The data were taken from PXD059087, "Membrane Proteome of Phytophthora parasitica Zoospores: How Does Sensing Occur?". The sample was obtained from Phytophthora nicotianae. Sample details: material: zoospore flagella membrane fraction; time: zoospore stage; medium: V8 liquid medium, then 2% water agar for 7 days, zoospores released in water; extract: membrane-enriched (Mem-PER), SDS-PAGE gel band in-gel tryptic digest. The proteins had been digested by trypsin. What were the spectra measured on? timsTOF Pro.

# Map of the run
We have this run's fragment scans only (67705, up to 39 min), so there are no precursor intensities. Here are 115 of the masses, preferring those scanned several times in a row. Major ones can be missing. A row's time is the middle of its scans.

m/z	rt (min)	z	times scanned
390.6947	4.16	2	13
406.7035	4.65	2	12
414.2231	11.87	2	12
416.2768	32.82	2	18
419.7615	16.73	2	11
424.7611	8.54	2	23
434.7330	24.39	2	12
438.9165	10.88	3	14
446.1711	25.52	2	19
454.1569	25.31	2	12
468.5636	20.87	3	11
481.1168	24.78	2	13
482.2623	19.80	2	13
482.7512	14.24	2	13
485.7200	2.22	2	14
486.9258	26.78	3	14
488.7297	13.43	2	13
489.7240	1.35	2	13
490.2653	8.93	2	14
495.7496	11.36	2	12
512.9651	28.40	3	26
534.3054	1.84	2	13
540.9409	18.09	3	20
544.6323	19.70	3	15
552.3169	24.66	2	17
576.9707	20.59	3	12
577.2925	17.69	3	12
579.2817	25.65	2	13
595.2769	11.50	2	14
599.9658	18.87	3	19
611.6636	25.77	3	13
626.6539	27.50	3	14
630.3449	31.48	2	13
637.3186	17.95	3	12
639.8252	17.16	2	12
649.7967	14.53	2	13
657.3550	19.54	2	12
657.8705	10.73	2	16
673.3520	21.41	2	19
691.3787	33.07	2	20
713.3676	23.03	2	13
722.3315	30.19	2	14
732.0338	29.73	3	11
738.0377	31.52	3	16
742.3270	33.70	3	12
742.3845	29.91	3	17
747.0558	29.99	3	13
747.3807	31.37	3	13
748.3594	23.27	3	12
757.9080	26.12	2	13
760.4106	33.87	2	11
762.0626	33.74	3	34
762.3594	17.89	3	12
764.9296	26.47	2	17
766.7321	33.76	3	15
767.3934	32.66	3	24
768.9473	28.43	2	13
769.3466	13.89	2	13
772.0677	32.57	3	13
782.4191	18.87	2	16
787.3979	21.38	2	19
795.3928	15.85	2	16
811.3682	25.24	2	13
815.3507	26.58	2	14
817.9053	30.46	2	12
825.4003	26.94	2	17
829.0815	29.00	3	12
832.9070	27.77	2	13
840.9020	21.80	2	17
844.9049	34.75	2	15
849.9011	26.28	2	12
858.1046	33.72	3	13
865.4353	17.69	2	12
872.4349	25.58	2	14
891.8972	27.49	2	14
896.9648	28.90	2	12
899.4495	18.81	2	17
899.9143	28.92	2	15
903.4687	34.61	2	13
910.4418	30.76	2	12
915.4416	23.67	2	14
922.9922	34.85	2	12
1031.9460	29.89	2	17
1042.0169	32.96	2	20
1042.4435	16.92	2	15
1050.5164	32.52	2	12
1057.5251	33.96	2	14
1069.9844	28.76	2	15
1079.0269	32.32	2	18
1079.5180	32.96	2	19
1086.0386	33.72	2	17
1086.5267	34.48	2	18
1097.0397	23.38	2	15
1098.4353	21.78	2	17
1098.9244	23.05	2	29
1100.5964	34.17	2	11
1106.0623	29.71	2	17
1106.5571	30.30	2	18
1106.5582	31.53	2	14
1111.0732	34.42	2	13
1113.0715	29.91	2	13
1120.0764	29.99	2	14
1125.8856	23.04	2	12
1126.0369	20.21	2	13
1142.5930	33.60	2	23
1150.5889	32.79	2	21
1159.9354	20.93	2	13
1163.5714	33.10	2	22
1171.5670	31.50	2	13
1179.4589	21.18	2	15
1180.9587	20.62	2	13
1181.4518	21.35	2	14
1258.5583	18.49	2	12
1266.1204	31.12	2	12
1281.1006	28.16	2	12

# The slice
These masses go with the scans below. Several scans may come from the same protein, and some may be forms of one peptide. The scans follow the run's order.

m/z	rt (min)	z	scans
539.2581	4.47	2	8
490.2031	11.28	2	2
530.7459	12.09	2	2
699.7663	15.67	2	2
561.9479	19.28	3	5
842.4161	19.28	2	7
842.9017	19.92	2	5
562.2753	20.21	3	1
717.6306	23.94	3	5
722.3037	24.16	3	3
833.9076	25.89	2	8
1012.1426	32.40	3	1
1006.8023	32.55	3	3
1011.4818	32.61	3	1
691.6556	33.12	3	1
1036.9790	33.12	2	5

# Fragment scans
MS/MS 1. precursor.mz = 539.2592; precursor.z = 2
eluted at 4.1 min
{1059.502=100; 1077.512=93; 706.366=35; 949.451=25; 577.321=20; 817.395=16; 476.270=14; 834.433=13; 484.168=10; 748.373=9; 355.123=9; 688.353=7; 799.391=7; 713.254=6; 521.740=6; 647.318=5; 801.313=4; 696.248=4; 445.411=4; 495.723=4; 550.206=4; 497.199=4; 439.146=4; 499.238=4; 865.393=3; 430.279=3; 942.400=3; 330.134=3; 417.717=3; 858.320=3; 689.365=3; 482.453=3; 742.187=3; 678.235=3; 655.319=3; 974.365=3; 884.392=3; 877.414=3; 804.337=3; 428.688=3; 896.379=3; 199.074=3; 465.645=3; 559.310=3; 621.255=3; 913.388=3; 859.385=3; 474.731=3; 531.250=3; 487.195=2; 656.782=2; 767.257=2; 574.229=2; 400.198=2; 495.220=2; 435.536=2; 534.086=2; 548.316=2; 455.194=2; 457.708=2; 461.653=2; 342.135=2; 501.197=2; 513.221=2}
Leading candidate: QDQETESIK
Conf.: firm
From: Mitochondrial Carrier (MC) Family (AM587_10004664, W2LUN1)
Assigned peaks: 1077.512: prec | 706.366: y6 | 949.451: y8 | 577.321: y5 | 817.395: y7-NH3 | 476.270: y4 | 834.433: y7 | 484.168: b4-NH3 | 355.123: b3-NH3 | 688.353: y6-H2O | 417.717: y7++ | 559.310: y5-H2O | 913.388: b8-H2O | 501.197: b4

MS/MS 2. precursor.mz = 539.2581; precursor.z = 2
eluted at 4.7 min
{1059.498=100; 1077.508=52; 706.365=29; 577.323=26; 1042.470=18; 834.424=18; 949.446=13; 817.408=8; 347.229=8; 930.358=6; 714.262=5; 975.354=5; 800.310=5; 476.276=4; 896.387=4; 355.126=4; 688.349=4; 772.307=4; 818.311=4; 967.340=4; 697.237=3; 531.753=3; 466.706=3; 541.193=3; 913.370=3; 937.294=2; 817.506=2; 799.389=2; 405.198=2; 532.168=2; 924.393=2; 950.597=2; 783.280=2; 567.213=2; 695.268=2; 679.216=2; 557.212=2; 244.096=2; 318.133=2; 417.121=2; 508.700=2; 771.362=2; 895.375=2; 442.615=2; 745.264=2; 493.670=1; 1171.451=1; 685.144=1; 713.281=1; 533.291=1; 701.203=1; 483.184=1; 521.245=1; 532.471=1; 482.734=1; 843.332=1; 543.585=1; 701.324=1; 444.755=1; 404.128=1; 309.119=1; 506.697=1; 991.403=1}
The same precursor as scan 1. Shared peaks include scan 1's y4, y5, y6, y7 and y8.
Leading candidate: QDQETESIK
Conf.: firm
From: Mitochondrial Carrier (MC) Family (AM587_10004664, W2LUN1)
Assigned peaks: 1077.508: prec | 706.365: y6 | 577.323: y5 | 834.424: y7 | 949.446: y8 | 817.408: y7-NH3 | 347.229: y3 | 714.262: b6-NH3 | 800.310: b7-H2O | 476.276: y4 | 355.126: b3-NH3 | 688.349: y6-H2O | 818.311: b7 | 466.706: y8-NH3++ | 244.096: b2 | 318.133: internal-TES | 713.281: b6-H2O | 483.184: b4-H2O

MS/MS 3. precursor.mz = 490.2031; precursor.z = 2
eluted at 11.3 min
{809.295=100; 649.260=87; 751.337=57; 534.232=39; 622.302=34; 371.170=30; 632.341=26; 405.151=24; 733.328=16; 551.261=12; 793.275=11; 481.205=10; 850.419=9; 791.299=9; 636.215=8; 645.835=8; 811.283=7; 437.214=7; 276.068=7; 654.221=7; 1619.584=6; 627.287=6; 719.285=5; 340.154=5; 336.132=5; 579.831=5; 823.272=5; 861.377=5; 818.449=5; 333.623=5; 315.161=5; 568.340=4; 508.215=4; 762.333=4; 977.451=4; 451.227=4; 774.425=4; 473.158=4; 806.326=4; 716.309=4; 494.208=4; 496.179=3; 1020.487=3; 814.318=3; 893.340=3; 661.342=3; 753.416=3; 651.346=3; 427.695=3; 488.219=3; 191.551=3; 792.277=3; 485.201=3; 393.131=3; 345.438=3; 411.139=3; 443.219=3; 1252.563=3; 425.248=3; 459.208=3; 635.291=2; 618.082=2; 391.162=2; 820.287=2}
Leading candidate: GLC(+57.02)DYGTGH
Conf.: firm
From: Mitochondrial Carrier (MC) Family (AM587_10004664, W2LUN1)
Assigned peaks: 809.295: y7 | 649.260: y6 | 534.232: y5 | 371.170: y4 | 405.151: y7++ | 276.068: internal-C(+57.02)D | 806.326: b8-H2O

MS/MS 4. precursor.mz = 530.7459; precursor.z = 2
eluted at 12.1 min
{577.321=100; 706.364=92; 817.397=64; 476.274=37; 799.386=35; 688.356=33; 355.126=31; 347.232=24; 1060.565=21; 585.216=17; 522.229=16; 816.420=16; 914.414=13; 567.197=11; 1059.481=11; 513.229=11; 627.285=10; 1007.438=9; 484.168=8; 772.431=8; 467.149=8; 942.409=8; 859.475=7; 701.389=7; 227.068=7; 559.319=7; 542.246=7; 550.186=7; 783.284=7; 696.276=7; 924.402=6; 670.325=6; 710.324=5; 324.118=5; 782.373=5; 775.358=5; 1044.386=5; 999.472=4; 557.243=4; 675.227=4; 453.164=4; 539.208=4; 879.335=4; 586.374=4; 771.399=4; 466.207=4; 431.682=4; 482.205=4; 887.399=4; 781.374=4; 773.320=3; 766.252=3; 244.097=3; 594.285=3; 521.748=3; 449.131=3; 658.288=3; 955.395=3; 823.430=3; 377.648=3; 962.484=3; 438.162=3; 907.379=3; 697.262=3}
Relative to scan 2, the neutral mass is about 17.02 Da lighter. The peaks in common include that scan's y3, y4, y5 and y6. Moved by the same mass: that scan's b2 to 227.068.
Leading candidate: (-17.03)-QDQETESIK
Conf.: firm
From: Mitochondrial Carrier (MC) Family (AM587_10004664, W2LUN1)
Assigned peaks: 577.321: y5 | 706.364: y6 | 817.397: y7-NH3 | 476.274: y4 | 688.356: y6-H2O | 355.126: b3 | 347.232: y3 | 585.216: b5 | 522.229: prec-NH3++ | 816.420: y7-H2O | 484.168: b4 | 467.149: b4-NH3 | 227.068: b2 | 783.284: b7-H2O

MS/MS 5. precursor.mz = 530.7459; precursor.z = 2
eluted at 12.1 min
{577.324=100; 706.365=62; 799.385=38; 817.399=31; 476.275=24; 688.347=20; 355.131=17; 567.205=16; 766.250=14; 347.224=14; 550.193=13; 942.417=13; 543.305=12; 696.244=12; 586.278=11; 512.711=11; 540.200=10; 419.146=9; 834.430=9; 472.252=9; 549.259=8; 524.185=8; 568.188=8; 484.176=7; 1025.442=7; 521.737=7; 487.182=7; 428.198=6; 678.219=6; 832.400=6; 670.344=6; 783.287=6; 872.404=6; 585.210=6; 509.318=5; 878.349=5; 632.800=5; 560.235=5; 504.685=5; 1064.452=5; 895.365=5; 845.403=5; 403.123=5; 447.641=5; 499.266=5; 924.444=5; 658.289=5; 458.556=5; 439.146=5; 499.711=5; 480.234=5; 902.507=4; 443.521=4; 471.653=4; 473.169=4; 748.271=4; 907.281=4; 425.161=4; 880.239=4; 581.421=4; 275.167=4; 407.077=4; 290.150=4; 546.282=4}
Same precursor as scan 4 and at about the same time. The peaks in common include scan 4's b3, b4, b5, y3, y4, y5 and y6.
Leading candidate: (-17.03)-QDQETESIK
Conf.: firm
From: Mitochondrial Carrier (MC) Family (AM587_10004664, W2LUN1)
Assigned peaks: 577.324: y5 | 706.365: y6 | 817.399: y7-NH3 | 476.275: y4 | 688.347: y6-H2O | 355.131: b3 | 567.205: b5-H2O | 347.224: y3 | 696.244: b6-H2O | 834.430: y7 | 568.188: b5-NH3 | 484.176: b4 | 521.737: prec-H2O++ | 783.287: b7-H2O | 585.210: b5

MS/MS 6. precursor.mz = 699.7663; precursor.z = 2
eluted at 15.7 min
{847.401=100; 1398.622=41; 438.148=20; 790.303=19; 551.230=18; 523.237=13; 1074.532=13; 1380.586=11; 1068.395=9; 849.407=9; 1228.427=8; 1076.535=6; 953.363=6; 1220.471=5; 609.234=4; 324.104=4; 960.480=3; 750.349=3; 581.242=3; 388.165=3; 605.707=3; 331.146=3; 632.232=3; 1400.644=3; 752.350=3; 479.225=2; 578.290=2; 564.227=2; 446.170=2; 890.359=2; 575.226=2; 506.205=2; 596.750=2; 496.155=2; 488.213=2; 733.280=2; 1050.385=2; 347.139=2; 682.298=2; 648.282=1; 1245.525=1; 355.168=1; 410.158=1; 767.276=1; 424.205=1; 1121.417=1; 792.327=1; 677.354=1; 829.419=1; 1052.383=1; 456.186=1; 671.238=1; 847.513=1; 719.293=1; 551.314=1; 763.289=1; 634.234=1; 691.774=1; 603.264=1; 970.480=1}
Against scan 3, the neutral mass is about 419.13 Da heavier. Shifted by that mass: scan 3's y4 to 790.303 (y7 here), y5 to 953.363 (y8 here), y6 to 1068.395 (y9 here), y7 to 1228.427 (y10 here).
Leading candidate: GLC(+57.02)DYGTGHC(+57.02)VC(+57.02)
Conf.: firm
From: Mitochondrial Carrier (MC) Family (AM587_10004664, W2LUN1)
Assigned peaks: 438.148: y3 | 790.303: y7 | 1068.395: y9 | 1228.427: y10 | 953.363: y8 | 1220.471: b11 | 609.234: b5 | 581.242: a5 | 605.707: y10-H2O++ | 331.146: b3 | 632.232: y5 | 446.170: b4 | 496.155: internal-C(+57.02)DYG | 733.280: y6 | 1050.385: y9-H2O | 1121.417: b10

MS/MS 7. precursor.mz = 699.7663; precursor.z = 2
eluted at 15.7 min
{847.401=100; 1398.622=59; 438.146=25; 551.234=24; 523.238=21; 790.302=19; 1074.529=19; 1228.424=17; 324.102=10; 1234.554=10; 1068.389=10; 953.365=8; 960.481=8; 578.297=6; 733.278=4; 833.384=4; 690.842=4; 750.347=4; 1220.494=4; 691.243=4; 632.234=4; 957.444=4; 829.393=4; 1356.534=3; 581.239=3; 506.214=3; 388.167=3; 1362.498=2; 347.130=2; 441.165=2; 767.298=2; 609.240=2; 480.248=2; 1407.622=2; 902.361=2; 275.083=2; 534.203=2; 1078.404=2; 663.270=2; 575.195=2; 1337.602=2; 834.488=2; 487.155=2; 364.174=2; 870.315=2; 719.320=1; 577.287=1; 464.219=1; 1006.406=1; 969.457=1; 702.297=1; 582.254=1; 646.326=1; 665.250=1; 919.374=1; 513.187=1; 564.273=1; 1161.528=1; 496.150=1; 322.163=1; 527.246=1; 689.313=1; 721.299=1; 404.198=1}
Same precursor as scan 6 and at about the same time. Recurring here: that scan's b11, y3, y5, y6, y7, y8, y9 and y10.
Leading candidate: GLC(+57.02)DYGTGHC(+57.02)VC(+57.02)
Conf.: firm
From: Mitochondrial Carrier (MC) Family (AM587_10004664, W2LUN1)
Assigned peaks: 438.146: y3 | 790.302: y7 | 1228.424: y10 | 1068.389: y9 | 953.365: y8 | 733.278: y6 | 1220.494: b11 | 691.243: prec-NH3++ | 632.234: y5 | 581.239: a5 | 767.298: b7 | 609.240: b5 | 575.195: y4 | 496.150: internal-C(+57.02)DYG

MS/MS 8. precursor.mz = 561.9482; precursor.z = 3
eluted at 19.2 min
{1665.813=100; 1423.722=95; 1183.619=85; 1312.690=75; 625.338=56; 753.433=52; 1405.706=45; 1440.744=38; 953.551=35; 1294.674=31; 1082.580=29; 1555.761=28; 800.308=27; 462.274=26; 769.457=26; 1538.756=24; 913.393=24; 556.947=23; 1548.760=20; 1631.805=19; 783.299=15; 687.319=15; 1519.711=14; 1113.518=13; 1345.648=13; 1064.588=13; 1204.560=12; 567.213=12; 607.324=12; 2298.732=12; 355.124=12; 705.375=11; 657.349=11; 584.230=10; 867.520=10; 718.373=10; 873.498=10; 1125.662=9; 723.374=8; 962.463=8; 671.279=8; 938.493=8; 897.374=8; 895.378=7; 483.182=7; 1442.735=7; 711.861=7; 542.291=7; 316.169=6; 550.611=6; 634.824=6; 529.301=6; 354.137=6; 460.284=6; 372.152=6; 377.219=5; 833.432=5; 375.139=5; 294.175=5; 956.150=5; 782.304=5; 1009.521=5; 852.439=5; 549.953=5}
Against scan 1, this peptide measures about 606.32 Da heavier. Shifted by that mass: scan 1's y4 to 1082.580 (y9 here), y5 to 1183.619 (y10 here), y6 to 1312.690 (y11 here), y7 to 1440.744 (y12 here), y8 to 1555.761 (y13 here).
Leading candidate: QDQETESIKYPAFK
Conf.: firm
From: Mitochondrial Carrier (MC) Family (AM587_10004664, W2LUN1)
Assigned peaks: 1423.722: y12-NH3 | 1183.619: y10 | 1312.690: y11 | 625.338: y5 | 753.433: y6 | 1440.744: y12 | 953.551: y8 | 1294.674: y11-H2O | 1082.580: y9 | 1555.761: y13 | 800.308: b7-H2O | 462.274: y4 | 1538.756: y13-NH3 | 913.393: b8-H2O | 687.319: b12-NH3++ | 1519.711: b13-H2O | 1064.588: y9-H2O | 1204.560: b10-H2O | 355.124: b3-NH3 | 584.230: b5-H2O | 483.182: b4-H2O | 711.861: y12-H2O++ | 316.169: internal-PAF | 354.137: b3-H2O | 372.152: b3 | 377.219: y6++

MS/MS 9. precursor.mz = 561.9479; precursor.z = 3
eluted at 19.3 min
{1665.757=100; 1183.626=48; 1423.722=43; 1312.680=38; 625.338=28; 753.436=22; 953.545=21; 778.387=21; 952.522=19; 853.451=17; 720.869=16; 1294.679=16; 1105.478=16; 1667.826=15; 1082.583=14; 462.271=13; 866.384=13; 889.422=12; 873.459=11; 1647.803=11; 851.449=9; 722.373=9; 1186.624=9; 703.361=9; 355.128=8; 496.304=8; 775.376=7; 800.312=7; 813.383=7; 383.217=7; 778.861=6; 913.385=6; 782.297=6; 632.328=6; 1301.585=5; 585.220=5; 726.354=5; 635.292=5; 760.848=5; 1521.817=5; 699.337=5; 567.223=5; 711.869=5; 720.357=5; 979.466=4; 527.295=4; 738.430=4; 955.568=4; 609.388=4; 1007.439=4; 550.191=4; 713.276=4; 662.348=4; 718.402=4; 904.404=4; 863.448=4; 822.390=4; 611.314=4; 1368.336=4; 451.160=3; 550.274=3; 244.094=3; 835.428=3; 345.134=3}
The same precursor as scan 8 and at about the same time. The peaks in common include scan 8's y4, y5, y6, y8, y9, y10 and y11.
Leading candidate: QDQETESIKYPAFK
Conf.: firm
From: Mitochondrial Carrier (MC) Family (AM587_10004664, W2LUN1)
Assigned peaks: 1183.626: y10 | 1423.722: y12-NH3 | 1312.680: y11 | 625.338: y5 | 753.436: y6 | 953.545: y8 | 778.387: y13++ | 720.869: y12++ | 1294.679: y11-H2O | 1082.583: y9 | 462.271: y4 | 355.128: b3-NH3 | 800.312: b7-H2O | 913.385: b8-H2O | 1301.585: b11-H2O | 585.220: b5-NH3 | 760.848: b13-NH3++ | 711.869: y12-H2O++ | 713.276: b6-H2O | 244.094: b2

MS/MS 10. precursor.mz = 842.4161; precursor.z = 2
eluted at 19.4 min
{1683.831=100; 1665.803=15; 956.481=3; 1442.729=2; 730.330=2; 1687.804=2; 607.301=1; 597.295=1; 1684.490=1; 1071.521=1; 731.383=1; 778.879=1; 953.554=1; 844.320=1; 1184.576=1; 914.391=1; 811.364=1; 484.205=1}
Leading candidate: QDQETESIKYPAFK
Conf.: tentative
From: Mitochondrial Carrier (MC) Family (AM587_10004664, W2LUN1), if the peptide is right
Assigned peaks: 1683.831: prec | 953.554: y8 | 914.391: b8-NH3

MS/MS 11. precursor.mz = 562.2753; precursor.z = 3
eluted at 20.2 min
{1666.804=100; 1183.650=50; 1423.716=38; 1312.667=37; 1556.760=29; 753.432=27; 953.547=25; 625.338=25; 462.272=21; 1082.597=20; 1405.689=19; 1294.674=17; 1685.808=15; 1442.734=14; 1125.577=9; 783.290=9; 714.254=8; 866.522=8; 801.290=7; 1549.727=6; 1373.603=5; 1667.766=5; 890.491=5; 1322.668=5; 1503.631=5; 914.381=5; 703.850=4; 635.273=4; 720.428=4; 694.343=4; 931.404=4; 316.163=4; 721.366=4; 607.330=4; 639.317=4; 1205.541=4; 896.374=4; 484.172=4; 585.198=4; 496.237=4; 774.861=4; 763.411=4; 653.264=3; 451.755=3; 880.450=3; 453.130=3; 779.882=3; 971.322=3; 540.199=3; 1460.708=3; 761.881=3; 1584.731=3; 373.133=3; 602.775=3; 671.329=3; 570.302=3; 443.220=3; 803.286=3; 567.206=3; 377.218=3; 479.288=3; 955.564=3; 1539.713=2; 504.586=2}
Compared with scan 8, the neutral mass is about 0.98 Da heavier. Recurring here: that scan's y4, y5, y6, y6++, y8, y9 and y11. Shifted by that mass: scan 8's b3 to 373.133, y13 to 1556.760.
Leading candidate: QDQ(+0.98)ETESIKYPAFK
Conf.: fair
Other contenders: Q(+0.98)DQETESIKYPAFK, speculative
Same sequence; the site is what is uncertain.
From: Mitochondrial Carrier (MC) Family (AM587_10004664, W2LUN1)
Assigned peaks, assuming the first: 1183.650: y10 | 1423.716: y12-H2O | 1312.667: y11 | 1556.760: y13 | 753.432: y6 | 953.547: y8 | 625.338: y5 | 462.272: y4 | 1082.597: y9 | 1294.674: y11-H2O | 714.254: b6-H2O | 866.522: y7 | 801.290: b7-H2O | 1373.603: b12-H2O | 914.381: b8-H2O | 721.366: y12++ | 1205.541: b10-H2O | 484.172: b4-H2O | 373.133: b3 | 377.218: y6++ | 1539.713: y13-NH3

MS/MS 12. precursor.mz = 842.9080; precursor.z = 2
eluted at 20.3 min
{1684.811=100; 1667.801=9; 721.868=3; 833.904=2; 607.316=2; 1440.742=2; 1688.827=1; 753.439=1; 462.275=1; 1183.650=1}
Against scan 8, this peptide measures about 0.98 Da heavier. Shared peaks include that scan's y4, y6 and y12.
Leading candidate: Q(+0.98)DQETESIKYPAFK
Conf.: tentative
Other contenders: QDQETESIKYPAFK at M+1, speculative; QDQ(+0.98)ETESIKYPAFK, speculative
From: Mitochondrial Carrier (MC) Family (AM587_10004664, W2LUN1)
Assigned peaks, assuming the first: 1684.811: prec | 833.904: prec-H2O++ | 1440.742: y12 | 753.439: y6 | 462.275: y4 | 1183.650: y10

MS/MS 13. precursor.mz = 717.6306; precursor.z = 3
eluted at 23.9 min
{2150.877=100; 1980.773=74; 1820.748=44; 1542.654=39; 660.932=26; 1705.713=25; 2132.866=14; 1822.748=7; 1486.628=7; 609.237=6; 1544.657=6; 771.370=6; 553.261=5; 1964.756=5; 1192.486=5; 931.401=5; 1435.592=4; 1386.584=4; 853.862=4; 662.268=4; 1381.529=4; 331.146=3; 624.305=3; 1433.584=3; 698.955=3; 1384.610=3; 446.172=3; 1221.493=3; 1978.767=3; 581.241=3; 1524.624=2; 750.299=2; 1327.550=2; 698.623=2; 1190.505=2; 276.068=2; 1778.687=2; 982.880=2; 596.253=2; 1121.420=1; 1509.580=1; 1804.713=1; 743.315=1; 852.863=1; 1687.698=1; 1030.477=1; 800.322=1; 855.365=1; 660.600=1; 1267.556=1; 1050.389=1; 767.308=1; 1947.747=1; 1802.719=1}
Relative to scan 6, the neutral mass is about 752.35 Da heavier. The peaks in common include that scan's b3, b4, b5 and b10. Shifted by that mass: scan 6's y3 to 1190.505 (y10 here), y7 to 1542.654 (y14 here), y8 to 1705.713 (y15 here), y9 to 1820.748 (y16 here), y10 to 1980.773 (y17 here).
Leading candidate: GLC(+57.02)DYGTGHC(+57.02)VC(+57.02)FAGYEGK
Conf.: firm
From: Mitochondrial Carrier (MC) Family (AM587_10004664, W2LUN1)
Assigned peaks: 2150.877: prec | 1980.773: y17 | 1820.748: y16 | 1542.654: y14 | 660.932: y17+++ | 1705.713: y15 | 609.237: b5 | 771.370: y7 | 553.261: y5 | 931.401: y8 | 331.146: b3 | 624.305: y6 | 698.955: y18+++ isotope | 446.172: b4 | 581.241: a5 | 1524.624: y14-H2O | 1327.550: y11 | 698.623: y18+++ | 1190.505: y10 | 276.068: internal-C(+57.02)D | 1121.420: b10 | 1509.580: b13-H2O | 743.315: y13++ | 1687.698: y15-H2O | 1030.477: y9 | 767.308: b7 | 1947.747: b17 | 1802.719: y16-H2O

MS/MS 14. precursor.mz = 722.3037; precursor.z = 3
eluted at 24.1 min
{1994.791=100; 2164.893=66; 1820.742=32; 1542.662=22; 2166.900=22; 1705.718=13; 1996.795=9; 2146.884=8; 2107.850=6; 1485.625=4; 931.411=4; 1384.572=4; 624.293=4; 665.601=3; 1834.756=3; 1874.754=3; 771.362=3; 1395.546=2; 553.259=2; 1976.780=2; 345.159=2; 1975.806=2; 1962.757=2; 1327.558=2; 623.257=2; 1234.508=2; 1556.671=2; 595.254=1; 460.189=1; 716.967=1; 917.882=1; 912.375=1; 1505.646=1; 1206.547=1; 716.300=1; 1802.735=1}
Leading candidate: unidentified

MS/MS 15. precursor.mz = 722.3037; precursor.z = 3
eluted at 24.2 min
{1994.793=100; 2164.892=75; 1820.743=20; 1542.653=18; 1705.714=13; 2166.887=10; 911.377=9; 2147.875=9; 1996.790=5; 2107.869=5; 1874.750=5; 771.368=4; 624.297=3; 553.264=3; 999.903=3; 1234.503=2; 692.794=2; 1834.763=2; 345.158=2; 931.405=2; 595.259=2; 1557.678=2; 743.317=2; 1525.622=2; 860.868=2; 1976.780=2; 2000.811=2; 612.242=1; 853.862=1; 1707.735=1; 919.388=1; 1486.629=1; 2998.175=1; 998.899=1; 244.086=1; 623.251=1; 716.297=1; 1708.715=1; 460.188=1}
Compared with scan 13, this peptide measures about 14.02 Da heavier. The peaks in common include that scan's y5, y6, y7, y8, y13++, y14, y15 and y16. Shifted by that mass: that scan's b3 to 345.158, b4 to 460.188, b5 to 623.251, y17 to 1994.793.
Leading candidate: GLC(+71.04)DYGTGHC(+57.02)VC(+57.02)FAGYEGK
Conf.: good
From: Mitochondrial Carrier (MC) Family (AM587_10004664, W2LUN1)
Assigned peaks: 1994.793: y17 | 2164.892: prec | 1820.743: y16 | 1542.653: y14 | 1705.714: y15 | 2107.869: y18 | 771.368: y7 | 624.297: y6 | 553.264: y5 | 1234.503: b11 | 692.794: y12++ | 345.158: b3 | 931.405: y8 | 595.259: a5 | 743.317: y13++ | 1525.622: y14-NH3 | 1976.780: y17-H2O | 623.251: b5 | 716.297: prec-H2O+++ | 460.188: b4

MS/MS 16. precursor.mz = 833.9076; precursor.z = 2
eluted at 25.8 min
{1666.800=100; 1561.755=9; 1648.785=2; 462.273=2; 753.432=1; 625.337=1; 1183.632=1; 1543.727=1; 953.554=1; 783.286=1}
Compared with scan 9, this peptide measures about 17.02 Da lighter. Shared peaks include that scan's y4, y5, y6, y8 and y10.
Leading candidate: (-17.03)-QDQETESIKYPAFK
Conf.: good
From: Mitochondrial Carrier (MC) Family (AM587_10004664, W2LUN1)
Assigned peaks: 1666.800: prec | 462.273: y4 | 753.432: y6 | 625.337: y5 | 1183.632: y10 | 953.554: y8 | 783.286: b7-H2O

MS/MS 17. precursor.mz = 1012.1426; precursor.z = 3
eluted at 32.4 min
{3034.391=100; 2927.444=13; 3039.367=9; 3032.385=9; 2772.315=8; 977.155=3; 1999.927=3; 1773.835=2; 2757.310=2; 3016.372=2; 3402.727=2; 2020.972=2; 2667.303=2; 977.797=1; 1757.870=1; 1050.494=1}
Leading candidate: TC(+57.02)PFGDAWVQVPTATNTAH(+15.99)SLVEC(+57.02)SNR
Conf.: speculative
Other contenders: TC(+57.02)PFGDAWVQVP(+15.99)TATNTAHSLVEC(+57.02)SNR, speculative
Same sequence; the site is what is uncertain.
From: Mitochondrial Carrier (MC) Family (AM587_10004664, W2LUN1), if the peptide is right
Assigned peaks, assuming the first: 3034.391: prec | 1773.835: y16 | 1050.494: y19++

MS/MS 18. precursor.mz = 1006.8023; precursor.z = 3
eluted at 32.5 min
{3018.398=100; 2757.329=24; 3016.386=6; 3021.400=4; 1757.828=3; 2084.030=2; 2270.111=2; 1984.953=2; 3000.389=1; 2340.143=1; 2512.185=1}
Leading candidate: TC(+57.02)PFGDAWVQVPTATNTAHSLVEC(+57.02)SNR
Conf.: tentative
From: Mitochondrial Carrier (MC) Family (AM587_10004664, W2LUN1), if the peptide is right
Assigned peaks: 3018.398: prec | 2757.329: y25 | 1757.828: y16 | 2084.030: y19 | 2270.111: y20 | 1984.953: y18

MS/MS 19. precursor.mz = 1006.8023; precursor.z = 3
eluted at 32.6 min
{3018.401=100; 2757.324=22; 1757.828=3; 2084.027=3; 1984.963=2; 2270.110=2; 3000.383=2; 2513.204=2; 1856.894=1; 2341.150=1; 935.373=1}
Leading candidate: TC(+57.02)PFGDAWVQVPTATNTAHSLVEC(+57.02)SNR
Conf.: good
From: Mitochondrial Carrier (MC) Family (AM587_10004664, W2LUN1)
Assigned peaks: 3018.401: prec | 2757.324: y25 | 1757.828: y16 | 2084.027: y19 | 1984.963: y18 | 2270.110: y20 | 2513.204: y23 | 1856.894: y17 | 2341.150: y21 | 935.373: b8

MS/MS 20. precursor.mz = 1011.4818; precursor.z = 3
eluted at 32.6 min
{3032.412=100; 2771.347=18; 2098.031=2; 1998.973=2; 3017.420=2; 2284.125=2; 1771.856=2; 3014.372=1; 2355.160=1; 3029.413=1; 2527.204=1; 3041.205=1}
Leading candidate: TC(+57.02)PFGDAWVQVPTATNTAHSLVE(+14.02)C(+57.02)SNR
Conf.: speculative
From: Mitochondrial Carrier (MC) Family (AM587_10004664, W2LUN1), if the peptide is right
Assigned peaks: 3032.412: prec | 2771.347: y25 | 2098.031: y19 | 1998.973: y18 | 2284.125: y20 | 1771.856: y16 | 2355.160: y21 | 2527.204: y23

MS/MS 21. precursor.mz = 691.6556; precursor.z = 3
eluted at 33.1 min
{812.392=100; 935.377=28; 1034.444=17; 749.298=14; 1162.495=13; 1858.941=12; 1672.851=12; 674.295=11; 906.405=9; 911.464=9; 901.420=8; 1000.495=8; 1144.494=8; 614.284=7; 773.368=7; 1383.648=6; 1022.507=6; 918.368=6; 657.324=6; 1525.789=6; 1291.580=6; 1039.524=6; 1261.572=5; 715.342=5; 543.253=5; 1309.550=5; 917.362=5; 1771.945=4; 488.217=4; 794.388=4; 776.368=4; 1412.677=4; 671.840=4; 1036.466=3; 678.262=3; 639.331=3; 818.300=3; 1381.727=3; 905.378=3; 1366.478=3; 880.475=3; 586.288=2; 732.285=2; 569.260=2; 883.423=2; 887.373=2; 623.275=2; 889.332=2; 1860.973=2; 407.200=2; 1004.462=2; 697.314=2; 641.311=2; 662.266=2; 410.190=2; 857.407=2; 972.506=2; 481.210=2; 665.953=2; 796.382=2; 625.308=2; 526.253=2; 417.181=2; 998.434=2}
Compared with scan 19, the neutral mass is about 945.44 Da lighter. The peaks in common include that scan's b8. Shifted by that mass: that scan's y16 to 812.392 (y8 here), y17 to 911.464 (y9 here), y18 to 1039.524 (y10 here).
Leading candidate: TC(+57.02)PFGDAWVQVPTATNTAH
Conf.: firm
From: Mitochondrial Carrier (MC) Family (AM587_10004664, W2LUN1)
Assigned peaks: 812.392: y8 | 935.377: b8 | 1034.444: b9 | 749.298: b7 | 1162.495: b10 | 674.295: internal-PFGDAW | 911.464: y9 | 1144.494: b10-H2O | 614.284: y6 | 1022.507: y10-NH3 | 1039.524: y10 | 1261.572: b11 | 715.342: y7 | 543.253: y5 | 917.362: b8-H2O | 488.217: internal-PFGDA | 794.388: y8-H2O | 678.262: b6 | 586.288: internal-PTATNT | 417.181: internal-PFGD

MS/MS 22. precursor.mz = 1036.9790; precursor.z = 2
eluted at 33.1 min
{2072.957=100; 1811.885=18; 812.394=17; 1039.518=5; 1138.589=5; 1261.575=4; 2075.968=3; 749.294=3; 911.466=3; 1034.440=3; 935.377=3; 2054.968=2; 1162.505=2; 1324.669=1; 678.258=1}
Same neutral mass as scan 21, in a different charge state and at about the same time. The peaks in common include scan 21's b7, b8, b9, b10, b11, y8, y9 and y10.
Leading candidate: TC(+57.02)PFGDAWVQVPTATNTAH
Conf.: good
From: Mitochondrial Carrier (MC) Family (AM587_10004664, W2LUN1)
Assigned peaks: 2072.957: prec | 1811.885: y17 | 812.394: y8 | 1039.518: y10 | 1138.589: y11 | 1261.575: b11 | 749.294: b7 | 911.466: y9 | 1034.440: b9 | 935.377: b8 | 1162.505: b10 | 1324.669: y12 | 678.258: b6

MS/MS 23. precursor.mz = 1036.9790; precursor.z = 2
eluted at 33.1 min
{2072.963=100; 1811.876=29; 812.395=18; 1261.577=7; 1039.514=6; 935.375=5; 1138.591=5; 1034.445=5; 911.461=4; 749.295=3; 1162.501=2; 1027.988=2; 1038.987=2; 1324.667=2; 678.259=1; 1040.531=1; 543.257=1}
The same precursor as scan 22 and at about the same time. The peaks in common include that scan's b10, b11, y8, y9, y10, y11, y12 and y17.
Leading candidate: TC(+57.02)PFGDAWVQVPTATNTAH
Conf.: good
From: Mitochondrial Carrier (MC) Family (AM587_10004664, W2LUN1)
Assigned peaks: 2072.963: prec | 1811.876: y17 | 812.395: y8 | 1261.577: b11 | 1039.514: y10 | 935.375: b8 | 1138.591: y11 | 1034.445: b9 | 911.461: y9 | 749.295: b7 | 1162.501: b10 | 1027.988: prec-H2O++ | 1324.667: y12 | 678.259: b6 | 543.257: y5

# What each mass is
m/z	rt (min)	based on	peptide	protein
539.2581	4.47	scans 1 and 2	QDQETESIK	Mitochondrial Carrier (MC) Family (W2LUN1)
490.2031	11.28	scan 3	GLC(+57.02)DYGTGH	Mitochondrial Carrier (MC) Family (W2LUN1)
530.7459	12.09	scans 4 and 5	(-17.03)-QDQETESIK	Mitochondrial Carrier (MC) Family (W2LUN1)
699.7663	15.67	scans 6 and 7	GLC(+57.02)DYGTGHC(+57.02)VC(+57.02)	Mitochondrial Carrier (MC) Family (W2LUN1)
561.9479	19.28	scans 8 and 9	QDQETESIKYPAFK	Mitochondrial Carrier (MC) Family (W2LUN1)
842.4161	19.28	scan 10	QDQETESIKYPAFK (uncertain)	Mitochondrial Carrier (MC) Family (W2LUN1), if the peptide is right
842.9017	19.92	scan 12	Q(+0.98)DQETESIKYPAFK (modification uncertain)	Mitochondrial Carrier (MC) Family (W2LUN1)
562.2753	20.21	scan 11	QDQ(+0.98)ETESIKYPAFK (site uncertain)	Mitochondrial Carrier (MC) Family (W2LUN1)
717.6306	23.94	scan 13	GLC(+57.02)DYGTGHC(+57.02)VC(+57.02)FAGYEGK	Mitochondrial Carrier (MC) Family (W2LUN1)
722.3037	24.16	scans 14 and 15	GLC(+71.04)DYGTGHC(+57.02)VC(+57.02)FAGYEGK	Mitochondrial Carrier (MC) Family (W2LUN1)
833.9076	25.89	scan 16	(-17.03)-QDQETESIKYPAFK	Mitochondrial Carrier (MC) Family (W2LUN1)
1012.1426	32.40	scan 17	TC(+57.02)PFGDAWVQVPTATNTAH(+15.99)SLVEC(+57.02)SNR (only a guess)	Mitochondrial Carrier (MC) Family (W2LUN1), if the peptide is right
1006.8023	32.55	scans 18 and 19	TC(+57.02)PFGDAWVQVPTATNTAHSLVEC(+57.02)SNR	Mitochondrial Carrier (MC) Family (W2LUN1)
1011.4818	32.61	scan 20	TC(+57.02)PFGDAWVQVPTATNTAHSLVE(+14.02)C(+57.02)SNR (only a guess)	Mitochondrial Carrier (MC) Family (W2LUN1), if the peptide is right
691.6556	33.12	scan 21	TC(+57.02)PFGDAWVQVPTATNTAH	Mitochondrial Carrier (MC) Family (W2LUN1)
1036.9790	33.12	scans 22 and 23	TC(+57.02)PFGDAWVQVPTATNTAH	Mitochondrial Carrier (MC) Family (W2LUN1)

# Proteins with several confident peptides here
- Scans 1, 2, 3, 4, 5, 6, 7, 8, 9, 11, 12, 13, 15, 16, 19, 21, 22 and 23: 7 peptides of Mitochondrial Carrier (MC) Family (AM587_10004664, W2LUN1). These scans cover residues 50-63 and 71-116 of its 226 residues. Scans 10, 17, 18 and 20 may belong here too.